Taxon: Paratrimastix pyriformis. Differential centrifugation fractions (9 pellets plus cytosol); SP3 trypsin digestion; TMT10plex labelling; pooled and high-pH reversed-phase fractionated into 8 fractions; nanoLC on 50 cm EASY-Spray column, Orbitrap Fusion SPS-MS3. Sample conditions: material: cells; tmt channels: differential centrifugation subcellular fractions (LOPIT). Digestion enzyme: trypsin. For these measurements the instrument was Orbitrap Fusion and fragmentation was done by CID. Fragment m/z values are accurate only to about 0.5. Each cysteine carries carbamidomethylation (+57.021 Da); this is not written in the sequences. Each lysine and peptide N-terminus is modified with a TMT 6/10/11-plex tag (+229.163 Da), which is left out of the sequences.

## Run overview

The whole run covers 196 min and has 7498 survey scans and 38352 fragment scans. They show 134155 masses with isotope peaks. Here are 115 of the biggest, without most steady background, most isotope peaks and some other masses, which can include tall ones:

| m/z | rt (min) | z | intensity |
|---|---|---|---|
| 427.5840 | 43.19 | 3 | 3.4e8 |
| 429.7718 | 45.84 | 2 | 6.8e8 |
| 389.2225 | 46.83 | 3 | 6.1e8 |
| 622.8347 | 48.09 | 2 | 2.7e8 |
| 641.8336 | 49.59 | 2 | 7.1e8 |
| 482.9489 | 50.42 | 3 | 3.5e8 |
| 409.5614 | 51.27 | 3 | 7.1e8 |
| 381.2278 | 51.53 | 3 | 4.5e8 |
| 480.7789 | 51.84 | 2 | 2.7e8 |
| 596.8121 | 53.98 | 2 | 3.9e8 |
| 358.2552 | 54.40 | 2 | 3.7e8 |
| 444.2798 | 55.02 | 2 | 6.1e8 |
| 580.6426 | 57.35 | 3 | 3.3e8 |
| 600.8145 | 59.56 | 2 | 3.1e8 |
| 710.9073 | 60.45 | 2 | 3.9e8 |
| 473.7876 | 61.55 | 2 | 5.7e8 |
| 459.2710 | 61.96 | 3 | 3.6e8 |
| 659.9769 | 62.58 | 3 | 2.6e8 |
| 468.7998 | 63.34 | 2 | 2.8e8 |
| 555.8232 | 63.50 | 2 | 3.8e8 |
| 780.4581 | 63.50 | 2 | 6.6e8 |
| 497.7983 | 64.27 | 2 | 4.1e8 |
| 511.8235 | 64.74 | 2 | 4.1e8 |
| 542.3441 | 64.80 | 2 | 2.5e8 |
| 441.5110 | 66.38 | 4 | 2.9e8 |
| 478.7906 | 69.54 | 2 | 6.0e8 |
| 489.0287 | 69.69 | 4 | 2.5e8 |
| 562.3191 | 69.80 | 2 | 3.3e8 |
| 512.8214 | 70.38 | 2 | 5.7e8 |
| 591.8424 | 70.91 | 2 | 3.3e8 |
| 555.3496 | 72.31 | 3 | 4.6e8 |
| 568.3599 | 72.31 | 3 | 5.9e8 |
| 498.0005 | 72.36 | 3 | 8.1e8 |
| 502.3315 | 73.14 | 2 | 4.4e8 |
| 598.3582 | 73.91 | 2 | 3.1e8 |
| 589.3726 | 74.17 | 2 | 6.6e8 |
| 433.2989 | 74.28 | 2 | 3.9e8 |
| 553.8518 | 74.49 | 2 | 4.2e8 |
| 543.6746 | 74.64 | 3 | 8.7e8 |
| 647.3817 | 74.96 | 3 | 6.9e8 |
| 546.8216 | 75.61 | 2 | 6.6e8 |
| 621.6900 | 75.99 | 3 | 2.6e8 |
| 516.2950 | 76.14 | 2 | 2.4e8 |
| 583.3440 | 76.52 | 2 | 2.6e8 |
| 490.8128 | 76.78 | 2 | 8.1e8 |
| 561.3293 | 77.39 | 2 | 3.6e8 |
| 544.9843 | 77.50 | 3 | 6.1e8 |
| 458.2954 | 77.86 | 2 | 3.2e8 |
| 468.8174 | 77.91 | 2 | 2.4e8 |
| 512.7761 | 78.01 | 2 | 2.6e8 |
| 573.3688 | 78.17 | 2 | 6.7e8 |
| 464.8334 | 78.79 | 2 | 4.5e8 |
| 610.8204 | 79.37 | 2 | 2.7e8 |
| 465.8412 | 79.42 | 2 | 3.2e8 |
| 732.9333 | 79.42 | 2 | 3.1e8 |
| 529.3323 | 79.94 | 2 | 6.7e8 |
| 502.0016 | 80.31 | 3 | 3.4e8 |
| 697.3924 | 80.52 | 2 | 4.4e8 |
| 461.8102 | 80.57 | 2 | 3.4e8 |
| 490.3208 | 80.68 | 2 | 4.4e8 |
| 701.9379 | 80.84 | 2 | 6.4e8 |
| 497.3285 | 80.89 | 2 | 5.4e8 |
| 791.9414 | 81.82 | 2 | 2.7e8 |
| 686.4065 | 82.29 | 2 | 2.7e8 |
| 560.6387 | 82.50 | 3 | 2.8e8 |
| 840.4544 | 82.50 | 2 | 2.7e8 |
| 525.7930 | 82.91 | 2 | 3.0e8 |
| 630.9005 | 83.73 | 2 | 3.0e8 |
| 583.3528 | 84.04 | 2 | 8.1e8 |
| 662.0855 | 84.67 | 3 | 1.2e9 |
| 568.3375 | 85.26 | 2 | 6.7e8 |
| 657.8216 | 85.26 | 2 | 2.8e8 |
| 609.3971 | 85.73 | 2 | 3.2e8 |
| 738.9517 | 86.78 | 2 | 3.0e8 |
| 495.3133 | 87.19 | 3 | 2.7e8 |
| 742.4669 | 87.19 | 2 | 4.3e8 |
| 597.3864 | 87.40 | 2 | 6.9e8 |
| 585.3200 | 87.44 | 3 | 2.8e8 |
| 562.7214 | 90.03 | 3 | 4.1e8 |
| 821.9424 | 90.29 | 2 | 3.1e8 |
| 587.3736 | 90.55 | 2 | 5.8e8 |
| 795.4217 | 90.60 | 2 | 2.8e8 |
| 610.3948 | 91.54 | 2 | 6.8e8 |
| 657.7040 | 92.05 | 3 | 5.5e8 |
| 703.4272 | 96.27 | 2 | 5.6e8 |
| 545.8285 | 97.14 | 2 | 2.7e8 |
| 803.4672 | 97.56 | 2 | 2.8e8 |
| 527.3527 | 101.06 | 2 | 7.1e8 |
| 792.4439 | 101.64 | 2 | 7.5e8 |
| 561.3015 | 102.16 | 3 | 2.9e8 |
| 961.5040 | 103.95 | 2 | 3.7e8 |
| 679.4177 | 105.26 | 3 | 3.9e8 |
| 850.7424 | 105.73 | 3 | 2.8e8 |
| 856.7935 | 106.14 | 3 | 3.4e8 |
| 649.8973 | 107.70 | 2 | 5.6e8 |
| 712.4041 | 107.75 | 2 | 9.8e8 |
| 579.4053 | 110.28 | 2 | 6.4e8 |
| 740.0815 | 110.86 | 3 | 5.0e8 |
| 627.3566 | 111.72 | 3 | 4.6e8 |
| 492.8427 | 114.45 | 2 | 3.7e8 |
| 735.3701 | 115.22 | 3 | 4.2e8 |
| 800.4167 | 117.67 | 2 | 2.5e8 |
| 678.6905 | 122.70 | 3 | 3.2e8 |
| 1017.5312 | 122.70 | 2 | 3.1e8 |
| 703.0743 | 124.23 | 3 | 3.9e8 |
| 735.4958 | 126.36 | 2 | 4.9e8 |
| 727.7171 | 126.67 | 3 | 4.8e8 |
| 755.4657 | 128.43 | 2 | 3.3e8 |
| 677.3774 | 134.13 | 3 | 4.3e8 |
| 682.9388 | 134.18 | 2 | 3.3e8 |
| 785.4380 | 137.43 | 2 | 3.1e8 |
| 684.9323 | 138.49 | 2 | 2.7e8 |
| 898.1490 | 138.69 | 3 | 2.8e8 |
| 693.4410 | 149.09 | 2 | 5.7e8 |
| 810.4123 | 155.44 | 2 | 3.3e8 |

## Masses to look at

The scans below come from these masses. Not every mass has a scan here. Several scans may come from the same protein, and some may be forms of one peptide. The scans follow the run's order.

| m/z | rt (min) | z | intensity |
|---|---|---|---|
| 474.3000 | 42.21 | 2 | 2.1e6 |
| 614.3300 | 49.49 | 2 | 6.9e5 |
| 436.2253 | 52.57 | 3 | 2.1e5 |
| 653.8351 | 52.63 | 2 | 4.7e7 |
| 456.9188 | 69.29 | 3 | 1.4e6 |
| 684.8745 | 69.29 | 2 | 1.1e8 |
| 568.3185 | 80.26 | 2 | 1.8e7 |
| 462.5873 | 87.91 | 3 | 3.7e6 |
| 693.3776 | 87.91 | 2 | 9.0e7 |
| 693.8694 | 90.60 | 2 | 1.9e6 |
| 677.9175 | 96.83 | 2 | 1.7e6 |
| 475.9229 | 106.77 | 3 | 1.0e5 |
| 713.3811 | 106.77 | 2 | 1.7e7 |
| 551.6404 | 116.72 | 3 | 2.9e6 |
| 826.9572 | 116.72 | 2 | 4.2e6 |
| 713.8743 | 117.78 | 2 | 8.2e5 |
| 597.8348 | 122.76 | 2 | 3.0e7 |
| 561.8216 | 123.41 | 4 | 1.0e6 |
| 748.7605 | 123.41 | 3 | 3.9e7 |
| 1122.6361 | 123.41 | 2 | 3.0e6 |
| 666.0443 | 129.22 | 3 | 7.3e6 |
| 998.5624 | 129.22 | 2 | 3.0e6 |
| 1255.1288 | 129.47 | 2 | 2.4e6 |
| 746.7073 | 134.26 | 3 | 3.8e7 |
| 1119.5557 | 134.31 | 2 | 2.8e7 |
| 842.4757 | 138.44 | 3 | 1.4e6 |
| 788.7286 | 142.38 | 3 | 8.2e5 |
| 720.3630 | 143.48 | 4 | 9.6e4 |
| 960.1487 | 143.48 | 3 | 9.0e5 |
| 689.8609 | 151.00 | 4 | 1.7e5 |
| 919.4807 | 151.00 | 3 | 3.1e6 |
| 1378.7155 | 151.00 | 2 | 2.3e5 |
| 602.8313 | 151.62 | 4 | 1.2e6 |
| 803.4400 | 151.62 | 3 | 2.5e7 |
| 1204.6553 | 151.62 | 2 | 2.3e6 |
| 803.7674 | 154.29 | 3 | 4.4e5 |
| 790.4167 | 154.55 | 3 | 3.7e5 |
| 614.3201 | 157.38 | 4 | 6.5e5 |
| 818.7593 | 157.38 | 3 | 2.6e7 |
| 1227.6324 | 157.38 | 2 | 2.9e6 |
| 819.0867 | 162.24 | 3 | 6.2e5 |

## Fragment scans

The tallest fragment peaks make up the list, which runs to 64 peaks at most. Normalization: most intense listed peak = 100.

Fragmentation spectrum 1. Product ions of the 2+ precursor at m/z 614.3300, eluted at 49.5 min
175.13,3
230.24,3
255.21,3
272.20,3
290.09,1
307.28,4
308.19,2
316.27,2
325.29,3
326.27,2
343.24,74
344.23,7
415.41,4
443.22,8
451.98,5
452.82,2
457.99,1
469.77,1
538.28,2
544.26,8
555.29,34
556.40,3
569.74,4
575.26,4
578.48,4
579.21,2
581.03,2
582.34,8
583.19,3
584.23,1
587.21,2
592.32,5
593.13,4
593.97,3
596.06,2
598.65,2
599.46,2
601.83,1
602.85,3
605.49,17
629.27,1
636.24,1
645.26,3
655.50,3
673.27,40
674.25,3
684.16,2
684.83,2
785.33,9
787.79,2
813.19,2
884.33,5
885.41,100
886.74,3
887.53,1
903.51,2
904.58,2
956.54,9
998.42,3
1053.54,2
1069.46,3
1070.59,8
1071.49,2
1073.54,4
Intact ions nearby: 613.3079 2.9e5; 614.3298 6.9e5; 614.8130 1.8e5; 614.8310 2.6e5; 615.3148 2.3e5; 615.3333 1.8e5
Putative peptide: NVTEPDAPR, high, 99%
Fragment matches:
885.41 → b(6)
343.24 → y(3)
673.27 → b(4)
555.29 → y(5)
605.49 → p-H2O++
956.54 → b(7)
785.33 → y(7)
443.22 → b(2)
544.26 → b(3)
884.33 → y(8)
325.29 → y(3)-H2O
674.25 → b(4) 13C
255.21 → y(2)-NH3
556.40 → y(5) 13C
175.13 → y(1)
272.20 → y(2)
1053.54 → b(8)

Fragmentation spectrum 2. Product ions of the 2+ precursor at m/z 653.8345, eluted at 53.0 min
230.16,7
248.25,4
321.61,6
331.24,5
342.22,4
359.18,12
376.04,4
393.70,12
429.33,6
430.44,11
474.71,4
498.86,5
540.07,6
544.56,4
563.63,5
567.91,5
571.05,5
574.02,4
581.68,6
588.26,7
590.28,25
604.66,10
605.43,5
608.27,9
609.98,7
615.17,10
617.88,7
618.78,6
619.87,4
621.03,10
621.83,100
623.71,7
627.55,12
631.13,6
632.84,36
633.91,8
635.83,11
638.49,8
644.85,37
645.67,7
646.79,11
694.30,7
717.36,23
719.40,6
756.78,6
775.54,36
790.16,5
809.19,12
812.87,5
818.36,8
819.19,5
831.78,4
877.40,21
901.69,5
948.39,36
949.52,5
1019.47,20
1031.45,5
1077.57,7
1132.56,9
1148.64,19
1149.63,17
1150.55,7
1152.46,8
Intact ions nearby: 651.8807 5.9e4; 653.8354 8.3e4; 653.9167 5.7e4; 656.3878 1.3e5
Putative peptide: EASAECAALR, high, 99%
Fragment matches:
644.85 → p-H2O++
948.39 → y(9) or b(7)
590.28 → y(5)
717.36 → b(5)
877.40 → y(8) or b(6)
1019.47 → b(8)
359.18 → b(1) or y(3)
1132.56 → b(9)
588.26 → b(4)
719.40 → y(6)
331.24 → a(1)
342.22 → y(3)-NH3

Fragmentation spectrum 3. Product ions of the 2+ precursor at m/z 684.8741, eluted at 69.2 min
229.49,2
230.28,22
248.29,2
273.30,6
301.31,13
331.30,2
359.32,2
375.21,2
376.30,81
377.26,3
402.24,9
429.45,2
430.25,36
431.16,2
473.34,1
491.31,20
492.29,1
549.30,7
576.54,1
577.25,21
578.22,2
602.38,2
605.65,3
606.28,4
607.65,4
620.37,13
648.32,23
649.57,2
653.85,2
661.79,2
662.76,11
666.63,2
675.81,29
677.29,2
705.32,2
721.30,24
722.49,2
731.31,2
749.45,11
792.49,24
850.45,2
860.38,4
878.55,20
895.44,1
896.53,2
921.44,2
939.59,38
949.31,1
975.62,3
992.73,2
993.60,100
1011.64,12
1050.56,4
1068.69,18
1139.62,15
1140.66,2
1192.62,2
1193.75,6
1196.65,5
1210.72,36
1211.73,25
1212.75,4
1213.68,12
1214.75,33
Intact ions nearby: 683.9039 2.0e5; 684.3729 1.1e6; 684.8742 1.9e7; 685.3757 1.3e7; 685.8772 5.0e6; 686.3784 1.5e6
Putative peptide: AEFATEDK, high, 99%
Fragment matches:
993.60 → b(7)
376.30 → y(1)
939.59 → y(6)
430.25 → b(2)
675.81 → p-H2O++
792.49 → y(5)
721.30 → y(4)
648.32 → b(4)
577.25 → b(3)
491.31 → y(2)
878.55 → b(6)
1068.69 → y(7)
620.37 → y(3)
301.31 → b(1)
749.45 → b(5)
402.24 → a(2)
549.30 → a(3)
273.30 → a(1)
1050.56 → y(7)-H2O
860.38 → b(6)-H2O
377.26 → y(1) 13C
975.62 → b(7)-H2O
578.22 → b(3) 13C
431.16 → b(2) 13C
359.32 → y(1)-NH3
850.45 → a(6)
722.49 → y(4) 13C
492.29 → y(2) 13C

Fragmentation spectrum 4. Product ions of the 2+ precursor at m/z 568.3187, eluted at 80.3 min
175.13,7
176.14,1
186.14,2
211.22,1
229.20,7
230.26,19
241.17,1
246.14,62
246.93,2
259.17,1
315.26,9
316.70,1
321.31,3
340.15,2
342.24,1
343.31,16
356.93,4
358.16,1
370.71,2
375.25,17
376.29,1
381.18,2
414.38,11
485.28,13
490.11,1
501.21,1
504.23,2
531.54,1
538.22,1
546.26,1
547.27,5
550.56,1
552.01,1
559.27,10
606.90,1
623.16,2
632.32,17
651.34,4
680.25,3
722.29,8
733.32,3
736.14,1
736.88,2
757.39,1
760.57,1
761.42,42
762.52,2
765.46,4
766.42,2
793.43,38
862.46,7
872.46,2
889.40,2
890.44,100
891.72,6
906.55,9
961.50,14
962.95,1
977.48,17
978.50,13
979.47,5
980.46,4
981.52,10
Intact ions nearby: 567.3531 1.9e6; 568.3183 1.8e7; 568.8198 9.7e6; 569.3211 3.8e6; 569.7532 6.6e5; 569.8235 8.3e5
Putative peptide: IAAFEEAR, high, 99%
Fragment matches:
890.44 → b(6)
246.14 → y(2)
761.42 → b(5)
793.43 → y(7)
632.32 → b(4)
375.25 → y(3)
343.31 → b(1)
961.50 → b(7)
485.28 → b(3)
414.38 → b(2)
559.27 → p-H2O++
315.26 → a(1)
722.29 → y(6)
175.13 → y(1)
862.46 → a(6)
229.20 → y(2)-NH3
651.34 → y(5)
762.52 → b(5) 13C
376.29 → y(3) 13C

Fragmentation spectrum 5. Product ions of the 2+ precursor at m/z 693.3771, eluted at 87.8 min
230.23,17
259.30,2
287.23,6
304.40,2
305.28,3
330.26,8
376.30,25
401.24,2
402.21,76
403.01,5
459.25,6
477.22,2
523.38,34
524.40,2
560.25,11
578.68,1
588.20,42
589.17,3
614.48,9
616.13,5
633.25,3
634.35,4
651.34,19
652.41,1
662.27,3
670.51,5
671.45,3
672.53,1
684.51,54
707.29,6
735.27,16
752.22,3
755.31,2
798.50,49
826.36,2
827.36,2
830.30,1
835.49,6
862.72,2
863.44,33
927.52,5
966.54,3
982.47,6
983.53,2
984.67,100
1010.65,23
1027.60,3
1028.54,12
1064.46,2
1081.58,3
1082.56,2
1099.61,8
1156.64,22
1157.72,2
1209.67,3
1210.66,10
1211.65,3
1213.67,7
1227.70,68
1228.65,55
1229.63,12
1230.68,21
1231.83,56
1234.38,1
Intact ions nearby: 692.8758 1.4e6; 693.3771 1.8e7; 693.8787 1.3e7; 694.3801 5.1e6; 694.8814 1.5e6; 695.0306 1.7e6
Putative peptide: GDGEFQFK, high, 99%
Fragment matches:
984.67 → y(6)
402.21 → b(2)
684.51 → p-H2O++
798.50 → y(4)
588.20 → b(4)
523.38 → y(2)
863.44 → b(6)
376.30 → y(1)
1010.65 → b(7)
651.34 → y(3)
735.27 → b(5)
560.25 → a(4)
1099.61 → y(7)
835.49 → a(6)
287.23 → b(1)
707.29 → a(5)
982.47 → a(7)
459.25 → b(3)
927.52 → y(5)
403.01 → b(2) 13C
634.35 → y(3)-NH3
589.17 → b(4) 13C
1081.58 → y(7)-H2O
966.54 → y(6)-H2O
524.40 → y(2) 13C
652.41 → y(3) 13C

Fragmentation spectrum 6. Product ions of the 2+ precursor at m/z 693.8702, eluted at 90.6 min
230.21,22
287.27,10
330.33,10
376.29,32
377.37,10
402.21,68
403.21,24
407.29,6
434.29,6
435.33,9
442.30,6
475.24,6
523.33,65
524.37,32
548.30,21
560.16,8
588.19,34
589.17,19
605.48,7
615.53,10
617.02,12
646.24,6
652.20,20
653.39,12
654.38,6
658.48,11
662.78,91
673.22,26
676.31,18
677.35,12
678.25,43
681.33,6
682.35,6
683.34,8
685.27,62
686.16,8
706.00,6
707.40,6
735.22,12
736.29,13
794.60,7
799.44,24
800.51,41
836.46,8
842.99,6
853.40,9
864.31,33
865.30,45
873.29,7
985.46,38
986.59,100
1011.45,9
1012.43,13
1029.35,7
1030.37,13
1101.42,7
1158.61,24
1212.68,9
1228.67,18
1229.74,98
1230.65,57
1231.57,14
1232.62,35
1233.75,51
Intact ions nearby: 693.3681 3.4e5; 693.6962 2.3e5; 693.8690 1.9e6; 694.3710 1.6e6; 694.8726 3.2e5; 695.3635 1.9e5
Against scan 5, this peptide measures about 0.99 Da heavier. Shared peaks include that scan's b(1), b(2), b(4), b(5), y(1) and y(2).
Putative peptide: GDGEFQ[+0.9840]FK, high, 99%
Fragment matches:
402.21 → b(2)
523.33 → y(2)
985.46 → y(6)
588.19 → b(4)
864.31 → b(6)
376.29 → y(1)
799.44 → y(4)
403.21 → b(2) 13C
735.22 → b(5)
287.27 → b(1)
377.37 → y(1) 13C
1011.45 → b(7)
836.46 → a(6)
707.40 → a(5)

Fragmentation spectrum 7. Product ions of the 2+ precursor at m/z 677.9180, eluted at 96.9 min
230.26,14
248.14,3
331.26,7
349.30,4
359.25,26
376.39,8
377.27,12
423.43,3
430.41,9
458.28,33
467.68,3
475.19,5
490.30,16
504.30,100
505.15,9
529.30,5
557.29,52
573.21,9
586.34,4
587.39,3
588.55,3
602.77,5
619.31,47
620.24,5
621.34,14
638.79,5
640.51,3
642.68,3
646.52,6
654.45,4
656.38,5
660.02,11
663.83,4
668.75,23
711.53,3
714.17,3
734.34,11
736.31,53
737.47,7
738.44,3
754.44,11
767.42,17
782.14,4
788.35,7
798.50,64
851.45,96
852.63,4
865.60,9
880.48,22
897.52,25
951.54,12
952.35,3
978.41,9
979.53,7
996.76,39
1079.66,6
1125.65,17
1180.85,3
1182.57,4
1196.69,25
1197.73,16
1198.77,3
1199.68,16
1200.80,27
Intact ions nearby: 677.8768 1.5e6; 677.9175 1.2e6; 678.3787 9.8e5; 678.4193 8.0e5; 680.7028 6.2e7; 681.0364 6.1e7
Putative peptide: EVVPLIAQTR, high, 99%
Fragment matches:
798.50 → y(7)
557.29 → b(3)
996.76 → y(9)
458.28 → b(2)
359.25 → b(1)
897.52 → y(8)
668.75 → p-H2O++
880.48 → b(6) or y(8)-NH3
767.42 → b(5)
951.54 → b(7)
331.26 → a(1)
1079.66 → b(8)
529.30 → a(3)
475.19 → y(4)
654.45 → b(4)
952.35 → b(7) 13C

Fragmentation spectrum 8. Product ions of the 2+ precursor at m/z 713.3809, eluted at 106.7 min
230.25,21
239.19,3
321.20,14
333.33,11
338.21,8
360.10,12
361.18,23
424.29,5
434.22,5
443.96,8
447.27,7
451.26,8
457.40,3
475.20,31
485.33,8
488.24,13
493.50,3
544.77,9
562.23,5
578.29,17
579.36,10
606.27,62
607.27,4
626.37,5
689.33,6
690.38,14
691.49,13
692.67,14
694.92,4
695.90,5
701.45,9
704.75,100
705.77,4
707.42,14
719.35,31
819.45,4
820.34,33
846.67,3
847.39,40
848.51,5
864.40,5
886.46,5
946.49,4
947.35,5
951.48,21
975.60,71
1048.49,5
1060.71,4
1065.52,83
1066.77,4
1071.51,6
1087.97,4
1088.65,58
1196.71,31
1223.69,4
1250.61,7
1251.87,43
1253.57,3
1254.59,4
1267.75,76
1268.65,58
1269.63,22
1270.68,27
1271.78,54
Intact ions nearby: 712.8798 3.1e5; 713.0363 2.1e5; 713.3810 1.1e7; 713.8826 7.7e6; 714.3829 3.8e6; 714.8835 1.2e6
Putative peptide: MNMLQQIYR, high, 99%
Fragment matches:
704.75 → p-H2O++
1065.52 → y(8)
975.60 → b(6)
606.27 → b(3)
1088.65 → b(7)
847.39 → b(5)
820.34 → y(6)
719.35 → b(4)
475.20 → b(2)
361.18 → b(1)
951.48 → y(7)
578.29 → a(3)
321.20 → y(2)-NH3
707.42 → y(5)
690.38 → y(5)-NH3
333.33 → a(1)
701.45 → b(4)-H2O
338.21 → y(2)
451.26 → y(3)
447.27 → a(2)
1071.51 → b(7)-NH3
689.33 → y(5)-H2O
848.51 → b(5) 13C
1048.49 → y(8)-NH3
562.23 → y(4)-NH3
434.22 → y(3)-NH3
819.45 → a(5)
607.27 → b(3) 13C
1223.69 → a(8)

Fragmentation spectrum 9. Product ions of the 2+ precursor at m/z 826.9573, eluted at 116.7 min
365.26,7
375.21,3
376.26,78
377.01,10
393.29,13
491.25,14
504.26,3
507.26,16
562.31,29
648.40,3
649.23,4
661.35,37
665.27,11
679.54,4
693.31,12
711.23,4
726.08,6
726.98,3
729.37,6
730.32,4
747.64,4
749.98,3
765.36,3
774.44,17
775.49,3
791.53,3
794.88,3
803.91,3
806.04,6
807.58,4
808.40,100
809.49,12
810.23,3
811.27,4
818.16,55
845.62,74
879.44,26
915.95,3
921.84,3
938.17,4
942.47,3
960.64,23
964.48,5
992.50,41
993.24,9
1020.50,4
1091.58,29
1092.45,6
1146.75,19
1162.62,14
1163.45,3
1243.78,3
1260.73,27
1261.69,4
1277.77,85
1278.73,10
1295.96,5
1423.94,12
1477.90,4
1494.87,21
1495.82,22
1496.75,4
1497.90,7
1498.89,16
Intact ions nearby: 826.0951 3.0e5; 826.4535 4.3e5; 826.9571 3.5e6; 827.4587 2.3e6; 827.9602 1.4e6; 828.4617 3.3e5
Putative peptide: YNWDAIVADK, high, 99%
Fragment matches:
808.40 → b(4)
1277.77 → b(9)
376.26 → y(1)
845.62 → y(6)
818.16 → p-H2O++
992.50 → b(6)
661.35 → y(4)
1091.58 → b(7)
562.31 → y(3)
1260.73 → y(9)
879.44 → b(5)
960.64 → y(7)
1146.75 → y(8)
774.44 → y(5)
507.26 → b(2)
491.25 → y(2)
1162.62 → b(8)
393.29 → b(1)
809.49 → b(4) 13C
693.31 → b(3)
665.27 → a(3)
1278.73 → b(9) 13C
365.26 → a(1)
1092.45 → b(7) 13C
964.48 → a(6)
1261.69 → y(9) 13C
1163.45 → b(8) 13C
775.49 → y(5) 13C
942.47 → y(7)-H2O

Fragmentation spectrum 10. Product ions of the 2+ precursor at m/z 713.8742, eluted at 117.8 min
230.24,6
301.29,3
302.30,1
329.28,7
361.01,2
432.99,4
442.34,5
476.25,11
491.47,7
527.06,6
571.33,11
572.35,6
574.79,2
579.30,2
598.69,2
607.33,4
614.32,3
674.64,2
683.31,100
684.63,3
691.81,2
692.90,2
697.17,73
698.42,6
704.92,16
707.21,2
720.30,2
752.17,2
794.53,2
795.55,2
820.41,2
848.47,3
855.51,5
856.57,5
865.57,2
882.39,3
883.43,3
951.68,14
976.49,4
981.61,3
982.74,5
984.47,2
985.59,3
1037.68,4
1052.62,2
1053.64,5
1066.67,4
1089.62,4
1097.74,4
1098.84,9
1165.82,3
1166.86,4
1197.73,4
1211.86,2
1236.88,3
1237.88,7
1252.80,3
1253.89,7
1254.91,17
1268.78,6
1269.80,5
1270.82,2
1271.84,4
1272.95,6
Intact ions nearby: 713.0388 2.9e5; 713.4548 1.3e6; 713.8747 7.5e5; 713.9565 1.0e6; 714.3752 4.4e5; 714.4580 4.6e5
Putative peptide: MN[+0.9840]MLQQIYR, fairly high, 90%
Fragment matches:
704.92 → p-H2O++
951.68 → y(7)
476.25 → b(2)
976.49 → b(6)
1066.67 → y(8)
607.33 → b(3)
1089.62 → b(7)
1252.80 → b(8)
848.47 → b(5)
720.30 → b(4)

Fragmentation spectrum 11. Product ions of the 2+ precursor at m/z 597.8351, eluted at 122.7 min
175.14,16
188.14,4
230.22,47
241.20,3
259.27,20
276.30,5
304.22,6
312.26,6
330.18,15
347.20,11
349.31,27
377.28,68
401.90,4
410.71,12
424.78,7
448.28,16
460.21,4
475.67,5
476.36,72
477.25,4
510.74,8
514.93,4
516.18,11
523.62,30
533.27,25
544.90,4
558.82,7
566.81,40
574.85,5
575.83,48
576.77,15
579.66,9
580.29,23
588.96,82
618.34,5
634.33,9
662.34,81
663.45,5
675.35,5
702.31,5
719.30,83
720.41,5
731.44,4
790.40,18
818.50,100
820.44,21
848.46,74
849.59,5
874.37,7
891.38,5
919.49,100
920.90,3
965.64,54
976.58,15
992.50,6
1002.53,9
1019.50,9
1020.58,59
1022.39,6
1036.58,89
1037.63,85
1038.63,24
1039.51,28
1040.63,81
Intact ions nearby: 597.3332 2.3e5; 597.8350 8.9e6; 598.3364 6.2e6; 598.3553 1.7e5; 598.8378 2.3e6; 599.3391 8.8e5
Putative peptide: FVWWATR, high, 99%
Fragment matches:
919.49 → b(5)
818.50 → y(6)
719.30 → y(5)
588.96 → p-H2O++
662.34 → b(3)
848.46 → b(4)
476.36 → b(2)
377.28 → b(1)
1020.58 → b(6)
349.31 → a(1)
533.27 → y(4)
820.44 → a(4)
175.14 → y(1)
448.28 → a(2)
330.18 → y(3)-NH3
516.18 → y(4)-NH3
347.20 → y(3)
1002.53 → b(6)-H2O
634.33 → a(3)
992.50 → a(6)
276.30 → y(2)
720.41 → y(5) 13C
663.45 → b(3) 13C
702.31 → y(5)-NH3
849.59 → b(4) 13C
477.25 → b(2) 13C

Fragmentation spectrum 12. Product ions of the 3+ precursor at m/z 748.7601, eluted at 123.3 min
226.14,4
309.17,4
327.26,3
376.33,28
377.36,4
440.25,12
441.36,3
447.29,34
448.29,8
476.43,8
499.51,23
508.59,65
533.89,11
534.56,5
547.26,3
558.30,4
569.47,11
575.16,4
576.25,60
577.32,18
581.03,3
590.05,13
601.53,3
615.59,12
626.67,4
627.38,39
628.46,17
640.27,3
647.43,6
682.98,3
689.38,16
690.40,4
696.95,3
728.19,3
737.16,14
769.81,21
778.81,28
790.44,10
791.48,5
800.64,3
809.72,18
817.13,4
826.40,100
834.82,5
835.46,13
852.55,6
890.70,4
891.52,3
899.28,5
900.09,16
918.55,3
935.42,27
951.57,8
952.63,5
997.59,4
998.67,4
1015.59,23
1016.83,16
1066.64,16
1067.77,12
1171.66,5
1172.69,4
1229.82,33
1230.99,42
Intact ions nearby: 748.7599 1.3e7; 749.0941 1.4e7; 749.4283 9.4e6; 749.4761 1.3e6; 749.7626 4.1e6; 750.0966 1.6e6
Putative peptide: LNGLPQVDYPQTLEAK, high, 99%
Fragment matches:
826.40 → b(13)-H2O++
508.59 → y(7)++
576.25 → y(3)
627.38 → b(4)
447.29 → y(2)
1229.82 → b(9)
778.81 → b(12)++
376.33 → y(1)
935.42 → b(15)++
1015.59 → y(7)
577.32 → y(3) 13C
809.72 → y(12)++
628.46 → b(4) 13C
689.38 → y(4)
1066.64 → b(8)
590.05 → y(8)++
835.46 → b(6)-NH3 or b(13)++
615.59 → b(9)++
440.25 → b(2)-NH3
1067.77 → b(8) 13C
533.89 → b(8)++
790.44 → y(5)
448.29 → y(2) 13C
476.43 → b(7)++
647.43 → y(9)++
852.55 → b(6)
791.48 → y(5) 13C
690.40 → y(4) 13C
997.59 → y(7)-H2O
377.36 → y(1) 13C
558.30 → y(3)-H2O
696.95 → y(10)++
441.36 → b(2)-NH3 13C
918.55 → y(6)

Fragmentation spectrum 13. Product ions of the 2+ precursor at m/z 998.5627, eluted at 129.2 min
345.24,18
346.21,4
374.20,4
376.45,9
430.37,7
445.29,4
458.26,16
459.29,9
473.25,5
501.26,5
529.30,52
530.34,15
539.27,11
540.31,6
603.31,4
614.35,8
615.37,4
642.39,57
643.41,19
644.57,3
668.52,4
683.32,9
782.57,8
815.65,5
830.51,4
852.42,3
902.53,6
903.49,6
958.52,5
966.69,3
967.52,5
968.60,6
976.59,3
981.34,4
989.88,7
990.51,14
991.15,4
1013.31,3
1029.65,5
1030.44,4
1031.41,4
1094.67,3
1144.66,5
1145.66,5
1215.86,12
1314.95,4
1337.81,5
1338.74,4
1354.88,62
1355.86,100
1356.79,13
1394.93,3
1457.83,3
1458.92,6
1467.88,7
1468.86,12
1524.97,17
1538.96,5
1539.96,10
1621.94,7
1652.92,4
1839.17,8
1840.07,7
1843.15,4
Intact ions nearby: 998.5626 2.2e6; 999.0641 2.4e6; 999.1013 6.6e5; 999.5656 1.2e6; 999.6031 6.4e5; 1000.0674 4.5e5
Putative peptide: DIALPLNQSFEYK, high, 99%
Fragment matches:
1354.88 → y(9)
642.39 → b(4)
529.30 → b(3)
643.41 → b(4) 13C
345.24 → b(1)
458.26 → b(2)
530.34 → b(3) 13C
990.51 → p-NH3++
539.27 → y(2)
376.45 → y(1)
614.35 → a(4)
1467.88 → y(10)
430.37 → a(2)
902.53 → y(5)
501.26 → a(3)
1144.66 → y(7)
815.65 → y(4)
1538.96 → y(11)
668.52 → y(3)
1457.83 → b(11)
1094.67 → b(8)
852.42 → b(6)
966.69 → b(7)

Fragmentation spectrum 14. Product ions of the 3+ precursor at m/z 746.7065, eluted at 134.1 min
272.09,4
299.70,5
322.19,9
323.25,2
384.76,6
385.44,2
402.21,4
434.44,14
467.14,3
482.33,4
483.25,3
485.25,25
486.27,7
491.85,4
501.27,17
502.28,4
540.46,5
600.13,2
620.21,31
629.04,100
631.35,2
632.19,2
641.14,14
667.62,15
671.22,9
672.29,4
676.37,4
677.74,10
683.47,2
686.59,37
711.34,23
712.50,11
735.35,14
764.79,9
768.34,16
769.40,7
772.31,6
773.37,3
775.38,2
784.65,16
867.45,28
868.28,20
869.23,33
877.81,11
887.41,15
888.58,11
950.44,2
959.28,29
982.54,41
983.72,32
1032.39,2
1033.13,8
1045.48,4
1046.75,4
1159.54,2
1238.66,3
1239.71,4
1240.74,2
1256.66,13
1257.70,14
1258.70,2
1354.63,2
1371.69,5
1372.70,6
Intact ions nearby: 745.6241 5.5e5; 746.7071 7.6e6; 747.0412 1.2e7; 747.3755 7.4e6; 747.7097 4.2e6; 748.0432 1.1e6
Putative peptide: GDVPIGVDPNSADTWYFR, high, 99%
Fragment matches:
629.04 → y(10)++
982.54 → b(8)
686.59 → y(11)++
869.23 → y(15)++
983.72 → b(8) 13C
959.28 → b(16)++
867.45 → b(7)
485.25 → y(3)
711.34 → b(5)
501.27 → b(3)
768.34 → b(6)
784.65 → b(14)++
667.62 → b(12)-H2O++
887.41 → y(6)
641.14 → b(11)++
434.44 → b(7)++
1256.66 → y(10)
712.50 → b(5) 13C
877.81 → b(15)++
677.74 → y(11)-NH3++ or y(11)-H2O++
671.22 → y(4)
322.19 → y(2)
764.79 → y(13)++
769.40 → b(6) 13C
486.27 → y(3) 13C
772.31 → y(5)
1371.69 → y(11)
540.46 → b(9)++
502.28 → b(3) 13C
402.21 → b(2)
1045.48 → y(8)
676.37 → b(12)++
672.29 → y(4) 13C
773.37 → y(5) 13C
467.14 → y(3)-H2O
775.38 → b(14)-H2O++
1159.54 → y(9)
1032.39 → b(17)++

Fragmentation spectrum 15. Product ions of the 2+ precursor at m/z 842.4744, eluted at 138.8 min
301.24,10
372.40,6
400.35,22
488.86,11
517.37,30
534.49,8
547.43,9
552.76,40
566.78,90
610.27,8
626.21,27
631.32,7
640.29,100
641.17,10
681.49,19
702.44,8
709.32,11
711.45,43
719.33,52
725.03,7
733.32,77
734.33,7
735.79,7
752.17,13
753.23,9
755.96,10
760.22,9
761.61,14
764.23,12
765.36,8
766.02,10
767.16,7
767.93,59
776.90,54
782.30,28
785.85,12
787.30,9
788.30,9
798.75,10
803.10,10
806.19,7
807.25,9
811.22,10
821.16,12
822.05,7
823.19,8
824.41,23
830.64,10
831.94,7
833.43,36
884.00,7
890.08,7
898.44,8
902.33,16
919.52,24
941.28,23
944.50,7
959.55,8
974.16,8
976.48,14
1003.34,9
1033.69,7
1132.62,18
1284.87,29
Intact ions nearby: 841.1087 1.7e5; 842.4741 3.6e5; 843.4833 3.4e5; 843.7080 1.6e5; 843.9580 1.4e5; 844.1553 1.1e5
Putative peptide: AVPLATHGGVFWSL, high, 99%
Fragment matches:
640.29 → b(11)++
566.78 → b(10)++
733.32 → b(12)++
776.90 → b(13)++
833.43 → p-H2O++
517.37 → b(9)++
1284.87 → y(12)
782.30 → b(6)
919.52 → b(7)
400.35 → b(2)
681.49 → b(5)
1132.62 → b(10)
902.33 → y(8)
976.48 → b(8)
488.86 → b(8)++
301.24 → b(1)
1003.34 → y(9)
610.27 → b(4)
959.55 → b(8)-NH3
1033.69 → b(9)
372.40 → a(2)

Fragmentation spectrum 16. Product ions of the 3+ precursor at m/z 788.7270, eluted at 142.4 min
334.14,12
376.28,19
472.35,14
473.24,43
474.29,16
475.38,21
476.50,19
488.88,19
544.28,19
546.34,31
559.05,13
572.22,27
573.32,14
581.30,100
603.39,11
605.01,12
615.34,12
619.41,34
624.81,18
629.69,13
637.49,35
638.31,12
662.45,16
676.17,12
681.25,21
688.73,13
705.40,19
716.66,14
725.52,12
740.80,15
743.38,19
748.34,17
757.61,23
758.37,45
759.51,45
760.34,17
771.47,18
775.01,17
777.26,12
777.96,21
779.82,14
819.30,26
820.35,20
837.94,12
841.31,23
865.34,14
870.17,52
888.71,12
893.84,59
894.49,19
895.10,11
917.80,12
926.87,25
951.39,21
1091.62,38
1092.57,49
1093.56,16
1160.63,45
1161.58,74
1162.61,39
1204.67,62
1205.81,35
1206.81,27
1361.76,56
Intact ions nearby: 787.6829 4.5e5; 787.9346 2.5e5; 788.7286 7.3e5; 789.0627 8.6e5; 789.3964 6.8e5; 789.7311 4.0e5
Putative peptide: SVGVGEFADLPLMAEFCHR, high, 99%
Fragment matches:
1204.67 → b(10)
1160.63 → y(9)
758.37 → b(6)
473.24 → b(3)
1091.62 → b(9)
1205.81 → b(10) 13C
637.49 → y(10)++
619.41 → y(4)
546.34 → b(9)++
819.30 → y(6)
748.34 → y(5)
474.29 → b(3) 13C
472.35 → y(3)

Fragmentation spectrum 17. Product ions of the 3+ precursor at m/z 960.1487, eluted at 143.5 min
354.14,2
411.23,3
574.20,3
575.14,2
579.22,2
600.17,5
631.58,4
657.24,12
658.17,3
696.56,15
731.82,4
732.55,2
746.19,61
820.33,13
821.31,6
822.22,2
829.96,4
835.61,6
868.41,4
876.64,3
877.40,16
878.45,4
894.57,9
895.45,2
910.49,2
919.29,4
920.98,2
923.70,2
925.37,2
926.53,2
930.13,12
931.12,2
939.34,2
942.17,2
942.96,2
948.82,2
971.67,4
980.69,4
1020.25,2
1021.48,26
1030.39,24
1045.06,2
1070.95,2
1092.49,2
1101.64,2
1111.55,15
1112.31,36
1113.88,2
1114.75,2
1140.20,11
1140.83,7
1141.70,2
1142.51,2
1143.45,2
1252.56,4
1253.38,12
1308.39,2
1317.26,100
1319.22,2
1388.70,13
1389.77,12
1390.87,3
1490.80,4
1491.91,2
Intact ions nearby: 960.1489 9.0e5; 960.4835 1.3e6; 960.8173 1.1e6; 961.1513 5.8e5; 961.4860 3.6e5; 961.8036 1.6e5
Putative peptide: VLHAPVDWDEVPAEATVYGPGAQPM, high, 99%
Fragment matches:
746.19 → b(11)++
1021.48 → b(17)-H2O++ or b(17)-NH3++
1030.39 → b(17)++
696.56 → b(10)++
1111.55 → b(18)++
1388.70 → y(14)
820.33 → y(8)
657.24 → y(7)
1389.77 → y(14) 13C
930.13 → b(15)++
1140.20 → b(19)++
894.57 → b(14)++
821.31 → y(8) 13C
600.17 → y(6)
1252.56 → b(22)++
980.69 → b(16)++
829.96 → b(13)++
971.67 → b(16)-H2O++
1490.80 → b(11)
919.29 → y(9)
574.20 → b(8)++
658.17 → y(7) 13C
1491.91 → b(11) 13C

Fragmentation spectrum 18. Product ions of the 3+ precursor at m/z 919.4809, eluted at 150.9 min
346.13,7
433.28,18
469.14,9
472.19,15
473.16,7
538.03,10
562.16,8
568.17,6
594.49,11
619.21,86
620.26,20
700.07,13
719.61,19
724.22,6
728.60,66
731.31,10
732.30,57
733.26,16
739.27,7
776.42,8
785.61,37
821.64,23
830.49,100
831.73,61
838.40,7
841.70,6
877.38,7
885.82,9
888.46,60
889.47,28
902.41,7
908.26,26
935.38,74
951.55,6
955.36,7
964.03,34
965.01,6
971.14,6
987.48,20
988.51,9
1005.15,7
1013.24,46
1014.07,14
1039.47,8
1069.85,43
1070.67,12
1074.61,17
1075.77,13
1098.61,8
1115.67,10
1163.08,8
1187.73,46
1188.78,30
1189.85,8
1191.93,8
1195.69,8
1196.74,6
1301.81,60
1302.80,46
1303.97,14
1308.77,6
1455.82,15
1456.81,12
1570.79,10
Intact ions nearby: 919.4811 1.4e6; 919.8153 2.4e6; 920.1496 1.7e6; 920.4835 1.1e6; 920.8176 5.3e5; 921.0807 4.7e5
Putative peptide: LEVCVPFLNPNEQVGVIGESGNR, high, 99%
Fragment matches:
830.49 → b(5)
619.21 → y(6)
935.38 → b(14)++
728.60 → y(14)++
888.46 → y(9)
1301.81 → b(9)
732.30 → y(7)
1302.80 → b(9) 13C
1187.73 → b(8)
1013.24 → b(16)++
1069.85 → b(17)++
785.61 → y(15)++
1188.78 → b(8) 13C
889.47 → y(9) 13C
821.64 → b(12)++
987.48 → y(10)
620.26 → y(6) 13C
719.61 → y(14)-H2O++
433.28 → y(4)
1074.61 → b(7)
733.26 → y(7) 13C
1455.82 → y(14)
472.19 → b(2)
700.07 → b(10)++
1075.77 → b(7) 13C
1456.81 → y(14) 13C
594.49 → b(8)++
731.31 → b(4)
538.03 → b(7)++
1115.67 → y(11)
988.51 → y(10) 13C
885.82 → b(13)++
1163.08 → b(19)++
562.16 → y(5)
776.42 → y(15)-H2O++
346.13 → y(3)

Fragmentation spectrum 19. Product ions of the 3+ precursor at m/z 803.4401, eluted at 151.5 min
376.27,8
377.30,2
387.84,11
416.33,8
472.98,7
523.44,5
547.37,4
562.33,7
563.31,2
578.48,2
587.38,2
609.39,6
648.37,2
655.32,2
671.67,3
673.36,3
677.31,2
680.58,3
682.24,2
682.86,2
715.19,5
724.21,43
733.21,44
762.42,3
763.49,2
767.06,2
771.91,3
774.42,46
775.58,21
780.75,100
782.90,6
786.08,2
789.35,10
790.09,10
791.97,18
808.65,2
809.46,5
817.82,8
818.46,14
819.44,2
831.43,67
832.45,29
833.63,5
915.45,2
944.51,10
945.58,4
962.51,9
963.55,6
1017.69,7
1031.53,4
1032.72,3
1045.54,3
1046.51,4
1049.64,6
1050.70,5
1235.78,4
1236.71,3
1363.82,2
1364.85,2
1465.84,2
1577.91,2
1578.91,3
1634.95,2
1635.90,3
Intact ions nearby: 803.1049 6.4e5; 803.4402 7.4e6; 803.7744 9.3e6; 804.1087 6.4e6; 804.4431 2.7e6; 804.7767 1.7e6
Putative peptide: FGITNSLSWQTLGPDWK, high, 99%
Fragment matches:
780.75 → y(11)++
831.43 → y(5)
774.42 → y(4)
733.21 → b(11)++
724.21 → y(10)++
775.58 → y(4) 13C
387.84 → y(4)++
789.35 → b(12)++
944.51 → y(6)
962.51 → b(7)
376.27 → y(1)
562.33 → y(2)
1049.64 → b(8)
609.39 → b(9)-H2O++
963.55 → b(7) 13C
1050.70 → b(8) 13C
523.44 → y(7)++
1235.78 → b(9)
1031.53 → b(8)-H2O
547.37 → b(3)
762.42 → b(5)
1236.71 → b(9) 13C
680.58 → y(9)++
1032.72 → b(8)-H2O 13C
673.36 → b(10)-H2O++
1045.54 → y(7)
648.37 → b(4)
1363.82 → b(10)
563.31 → y(2) 13C
1634.95 → b(13)
1577.91 → b(12)
677.31 → y(3)
763.49 → b(5) 13C

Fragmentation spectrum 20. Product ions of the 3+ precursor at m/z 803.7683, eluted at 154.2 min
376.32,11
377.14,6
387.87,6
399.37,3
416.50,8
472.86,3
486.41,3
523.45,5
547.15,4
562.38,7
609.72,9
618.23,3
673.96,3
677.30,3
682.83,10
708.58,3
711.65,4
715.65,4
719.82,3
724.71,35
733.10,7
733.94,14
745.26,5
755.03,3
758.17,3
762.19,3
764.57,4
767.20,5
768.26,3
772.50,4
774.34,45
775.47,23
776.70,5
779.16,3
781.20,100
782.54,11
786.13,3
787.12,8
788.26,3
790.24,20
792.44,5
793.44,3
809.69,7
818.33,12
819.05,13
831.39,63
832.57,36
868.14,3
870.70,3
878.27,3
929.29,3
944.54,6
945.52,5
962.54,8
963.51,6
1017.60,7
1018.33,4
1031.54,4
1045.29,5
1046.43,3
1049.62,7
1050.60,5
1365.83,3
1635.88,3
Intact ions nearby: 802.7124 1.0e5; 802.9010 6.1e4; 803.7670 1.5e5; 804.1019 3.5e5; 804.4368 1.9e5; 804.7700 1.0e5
Compared with scan 19, this peptide measures about 0.98 Da heavier. The peaks in common include scan 19's y(2), y(3), y(4), y(4)++, y(5), y(7)++, y(10)++ and y(11)++.
Putative peptide: FGITNSLSWQ[+0.9840]TLGPDWK, fairly high, 95%
Fragment matches:
781.20 → y(11)++
831.39 → y(5)
774.34 → y(4)
832.57 → y(5) 13C
724.71 → y(10)++
775.47 → y(4) 13C
790.24 → b(12)++
818.33 → b(13)++
376.32 → y(1)
682.83 → b(10)++
609.72 → b(9)-H2O++ or b(9)-NH3++
962.54 → b(7)
562.38 → y(2)
1049.62 → b(8)
387.87 → y(4)++
963.51 → b(7) 13C
523.45 → y(7)++
1050.60 → b(8) 13C
1031.54 → b(8)-H2O
1635.88 → b(13)
673.96 → b(10)-H2O++
677.30 → y(3)

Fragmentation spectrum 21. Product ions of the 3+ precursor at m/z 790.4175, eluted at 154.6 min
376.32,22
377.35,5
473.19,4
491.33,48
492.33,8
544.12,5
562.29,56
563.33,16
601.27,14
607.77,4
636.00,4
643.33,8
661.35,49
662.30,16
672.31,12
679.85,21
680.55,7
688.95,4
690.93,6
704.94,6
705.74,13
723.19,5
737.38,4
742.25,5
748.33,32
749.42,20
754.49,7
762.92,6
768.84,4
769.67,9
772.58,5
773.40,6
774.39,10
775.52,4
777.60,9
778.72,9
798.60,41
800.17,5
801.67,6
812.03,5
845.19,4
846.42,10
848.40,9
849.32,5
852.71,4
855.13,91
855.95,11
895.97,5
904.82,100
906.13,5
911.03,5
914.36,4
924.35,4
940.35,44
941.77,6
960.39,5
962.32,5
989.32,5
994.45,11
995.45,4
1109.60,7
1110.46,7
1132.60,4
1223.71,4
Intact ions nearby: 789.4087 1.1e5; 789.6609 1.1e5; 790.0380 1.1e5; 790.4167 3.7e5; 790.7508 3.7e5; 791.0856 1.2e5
Relative to scan 9, this peptide measures about 716.33 Da heavier. Recurring here: scan 9's y(1), y(2), y(3), y(4) and y(5). Shifted by that mass: scan 9's b(1) to 1109.60 (b(7) here).
Putative peptide: NWAFPTYNWDAIVADK, high, 99%
Fragment matches:
904.82 → b(13)++
855.13 → b(12)++
562.29 → y(3)
661.35 → y(4)
491.33 → y(2)
940.35 → b(14)++
798.60 → b(11)++
748.33 → b(4)
376.32 → y(1)
563.33 → y(3) 13C
662.30 → y(4) 13C
601.27 → b(3)
705.74 → b(9)++
774.39 → y(5)
643.33 → y(4)-H2O
492.33 → y(2) 13C
1109.60 → b(7)
377.35 → y(1) 13C
775.52 → y(5) 13C

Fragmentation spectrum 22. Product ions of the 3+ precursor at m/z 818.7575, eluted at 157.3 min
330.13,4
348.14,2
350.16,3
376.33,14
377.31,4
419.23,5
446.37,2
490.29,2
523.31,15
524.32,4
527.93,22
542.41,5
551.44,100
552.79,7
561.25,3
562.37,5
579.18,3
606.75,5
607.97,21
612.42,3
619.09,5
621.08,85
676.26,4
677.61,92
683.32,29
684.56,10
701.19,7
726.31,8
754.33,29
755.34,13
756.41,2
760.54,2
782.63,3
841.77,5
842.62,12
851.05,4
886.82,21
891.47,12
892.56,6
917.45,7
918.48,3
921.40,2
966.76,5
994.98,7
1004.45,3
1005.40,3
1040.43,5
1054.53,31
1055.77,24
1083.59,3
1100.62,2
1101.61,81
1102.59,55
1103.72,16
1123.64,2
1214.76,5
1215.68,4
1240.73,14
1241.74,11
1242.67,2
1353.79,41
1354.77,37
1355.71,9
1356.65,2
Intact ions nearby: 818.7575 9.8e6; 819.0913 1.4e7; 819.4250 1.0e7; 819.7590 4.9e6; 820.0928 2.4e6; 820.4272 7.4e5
Putative peptide: FLADSQYWLPSYACFK, high, 99%
Fragment matches:
551.44 → y(7)++
677.61 → b(9)++
621.08 → b(8)++
1101.61 → y(7)
1102.59 → y(7) 13C
1353.79 → b(9)
1354.77 → b(9) 13C
1054.53 → b(7)
754.33 → y(4)
683.32 → y(3)
527.93 → b(7)++
607.97 → y(8)++
886.82 → b(13)++
523.31 → y(2)
376.33 → y(1)
1240.73 → b(8)
755.34 → y(4) 13C
891.47 → b(6)
1241.74 → b(8) 13C
726.31 → b(10)++
917.45 → y(5)
701.19 → y(9)++
892.56 → b(6) 13C
1214.76 → y(8)
524.32 → y(2) 13C
1215.68 → y(8) 13C
676.26 → b(4)
851.05 → b(12)++
918.48 → y(5) 13C
1083.59 → y(7)-H2O
1004.45 → y(6)
782.63 → y(10)++
561.25 → b(3)
760.54 → b(11)-H2O++
490.29 → b(2)

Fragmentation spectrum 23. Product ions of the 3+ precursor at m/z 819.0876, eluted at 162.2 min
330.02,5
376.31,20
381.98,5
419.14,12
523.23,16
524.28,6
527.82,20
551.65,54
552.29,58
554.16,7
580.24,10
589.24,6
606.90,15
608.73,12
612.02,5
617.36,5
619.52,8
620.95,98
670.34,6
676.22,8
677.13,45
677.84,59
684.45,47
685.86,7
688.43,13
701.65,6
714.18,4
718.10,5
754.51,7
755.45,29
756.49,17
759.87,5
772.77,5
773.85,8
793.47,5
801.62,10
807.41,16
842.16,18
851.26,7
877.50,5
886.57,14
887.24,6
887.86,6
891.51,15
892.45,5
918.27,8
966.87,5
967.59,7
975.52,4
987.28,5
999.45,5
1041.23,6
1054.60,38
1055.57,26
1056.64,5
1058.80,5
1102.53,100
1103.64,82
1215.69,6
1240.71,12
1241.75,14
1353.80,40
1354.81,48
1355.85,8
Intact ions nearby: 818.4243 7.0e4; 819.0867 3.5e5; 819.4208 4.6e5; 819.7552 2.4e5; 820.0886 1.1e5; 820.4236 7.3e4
Putative peptide: no reliable match

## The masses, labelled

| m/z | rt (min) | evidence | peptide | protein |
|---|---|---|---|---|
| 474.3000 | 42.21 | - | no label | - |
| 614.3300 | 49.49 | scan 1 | NVTEPDAPR | 4-alpha-glucanotransferase (A0ABQ8UTR8) |
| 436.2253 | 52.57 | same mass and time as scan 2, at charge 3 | EASAECAALR | 4-alpha-glucanotransferase (A0ABQ8UTR8) |
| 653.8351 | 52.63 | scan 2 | EASAECAALR | 4-alpha-glucanotransferase (A0ABQ8UTR8) |
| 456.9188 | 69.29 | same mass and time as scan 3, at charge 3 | AEFATEDK | 4-alpha-glucanotransferase (A0ABQ8UTR8) |
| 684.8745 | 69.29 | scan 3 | AEFATEDK | 4-alpha-glucanotransferase (A0ABQ8UTR8) |
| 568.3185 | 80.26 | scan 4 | IAAFEEAR | 4-alpha-glucanotransferase (A0ABQ8UTR8) |
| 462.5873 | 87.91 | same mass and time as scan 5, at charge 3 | GDGEFQFK | 4-alpha-glucanotransferase (A0ABQ8UTR8) |
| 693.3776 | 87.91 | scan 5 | GDGEFQFK | 4-alpha-glucanotransferase (A0ABQ8UTR8) |
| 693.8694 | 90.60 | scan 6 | GDGEFQ[+0.9840]FK | 4-alpha-glucanotransferase (A0ABQ8UTR8) |
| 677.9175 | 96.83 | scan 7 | EVVPLIAQTR | 4-alpha-glucanotransferase (A0ABQ8UTR8) |
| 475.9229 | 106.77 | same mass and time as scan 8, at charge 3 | MNMLQQIYR | 4-alpha-glucanotransferase (A0ABQ8UTR8) |
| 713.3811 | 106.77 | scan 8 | MNMLQQIYR | 4-alpha-glucanotransferase (A0ABQ8UTR8) |
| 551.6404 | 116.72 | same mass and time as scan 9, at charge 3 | YNWDAIVADK | 4-alpha-glucanotransferase (A0ABQ8UTR8) |
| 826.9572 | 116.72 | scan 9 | YNWDAIVADK | 4-alpha-glucanotransferase (A0ABQ8UTR8) |
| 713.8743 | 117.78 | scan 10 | MN[+0.9840]MLQQIYR | 4-alpha-glucanotransferase (A0ABQ8UTR8) |
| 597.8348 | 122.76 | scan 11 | FVWWATR | 4-alpha-glucanotransferase (A0ABQ8UTR8) |
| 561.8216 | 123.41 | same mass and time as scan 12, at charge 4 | LNGLPQVDYPQTLEAK | 4-alpha-glucanotransferase (A0ABQ8UTR8) |
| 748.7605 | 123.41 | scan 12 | LNGLPQVDYPQTLEAK | 4-alpha-glucanotransferase (A0ABQ8UTR8) |
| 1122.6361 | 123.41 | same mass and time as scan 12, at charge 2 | LNGLPQVDYPQTLEAK | 4-alpha-glucanotransferase (A0ABQ8UTR8) |
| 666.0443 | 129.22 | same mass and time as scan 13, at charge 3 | DIALPLNQSFEYK | 4-alpha-glucanotransferase (A0ABQ8UTR8) |
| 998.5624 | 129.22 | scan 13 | DIALPLNQSFEYK | 4-alpha-glucanotransferase (A0ABQ8UTR8) |
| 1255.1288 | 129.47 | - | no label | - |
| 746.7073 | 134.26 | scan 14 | GDVPIGVDPNSADTWYFR | 4-alpha-glucanotransferase (A0ABQ8UTR8) |
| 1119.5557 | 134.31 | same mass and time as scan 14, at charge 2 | GDVPIGVDPNSADTWYFR | 4-alpha-glucanotransferase (A0ABQ8UTR8) |
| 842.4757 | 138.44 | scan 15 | AVPLATHGGVFWSL | 4-alpha-glucanotransferase (A0ABQ8UTR8) |
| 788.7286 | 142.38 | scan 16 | SVGVGEFADLPLMAEFCHR | 4-alpha-glucanotransferase (A0ABQ8UTR8) |
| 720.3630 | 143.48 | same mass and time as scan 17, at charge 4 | VLHAPVDWDEVPAEATVYGPGAQPM | 4-alpha-glucanotransferase (A0ABQ8UTR8) |
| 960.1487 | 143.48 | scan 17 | VLHAPVDWDEVPAEATVYGPGAQPM | 4-alpha-glucanotransferase (A0ABQ8UTR8) |
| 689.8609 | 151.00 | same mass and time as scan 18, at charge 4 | LEVCVPFLNPNEQVGVIGESGNR | 4-alpha-glucanotransferase (A0ABQ8UTR8) |
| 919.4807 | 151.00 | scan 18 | LEVCVPFLNPNEQVGVIGESGNR | 4-alpha-glucanotransferase (A0ABQ8UTR8) |
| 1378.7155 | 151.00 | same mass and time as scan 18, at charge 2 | LEVCVPFLNPNEQVGVIGESGNR | 4-alpha-glucanotransferase (A0ABQ8UTR8) |
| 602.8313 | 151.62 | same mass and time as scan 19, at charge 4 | FGITNSLSWQTLGPDWK | 4-alpha-glucanotransferase (A0ABQ8UTR8) |
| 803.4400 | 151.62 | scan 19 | FGITNSLSWQTLGPDWK | 4-alpha-glucanotransferase (A0ABQ8UTR8) |
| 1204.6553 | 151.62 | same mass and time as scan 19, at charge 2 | FGITNSLSWQTLGPDWK | 4-alpha-glucanotransferase (A0ABQ8UTR8) |
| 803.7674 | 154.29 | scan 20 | FGITNSLSWQ[+0.9840]TLGPDWK | 4-alpha-glucanotransferase (A0ABQ8UTR8) |
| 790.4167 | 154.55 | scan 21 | NWAFPTYNWDAIVADK | 4-alpha-glucanotransferase (A0ABQ8UTR8) |
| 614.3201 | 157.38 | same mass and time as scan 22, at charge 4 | FLADSQYWLPSYACFK | 4-alpha-glucanotransferase (A0ABQ8UTR8) |
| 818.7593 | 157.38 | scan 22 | FLADSQYWLPSYACFK | 4-alpha-glucanotransferase (A0ABQ8UTR8) |
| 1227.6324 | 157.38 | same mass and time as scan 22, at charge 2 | FLADSQYWLPSYACFK | 4-alpha-glucanotransferase (A0ABQ8UTR8) |
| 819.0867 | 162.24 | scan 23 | no label | - |

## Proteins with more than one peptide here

- Scans 1, 2, 3, 4, 5, 6, 7, 8, 9, 10, 11, 12, 13, 14, 15, 16, 17, 18, 19, 20, 21 and 22: 19 peptides of 4-alpha-glucanotransferase (PAPYR_1866, A0ABQ8UTR8). These scans cover residues 85-111, 190-212, 259-292, 345-363, 414-423, 426-450, 467-482, 540-549, 554-571, 593-615, 706-729 and 774-790 of its 1027 residues.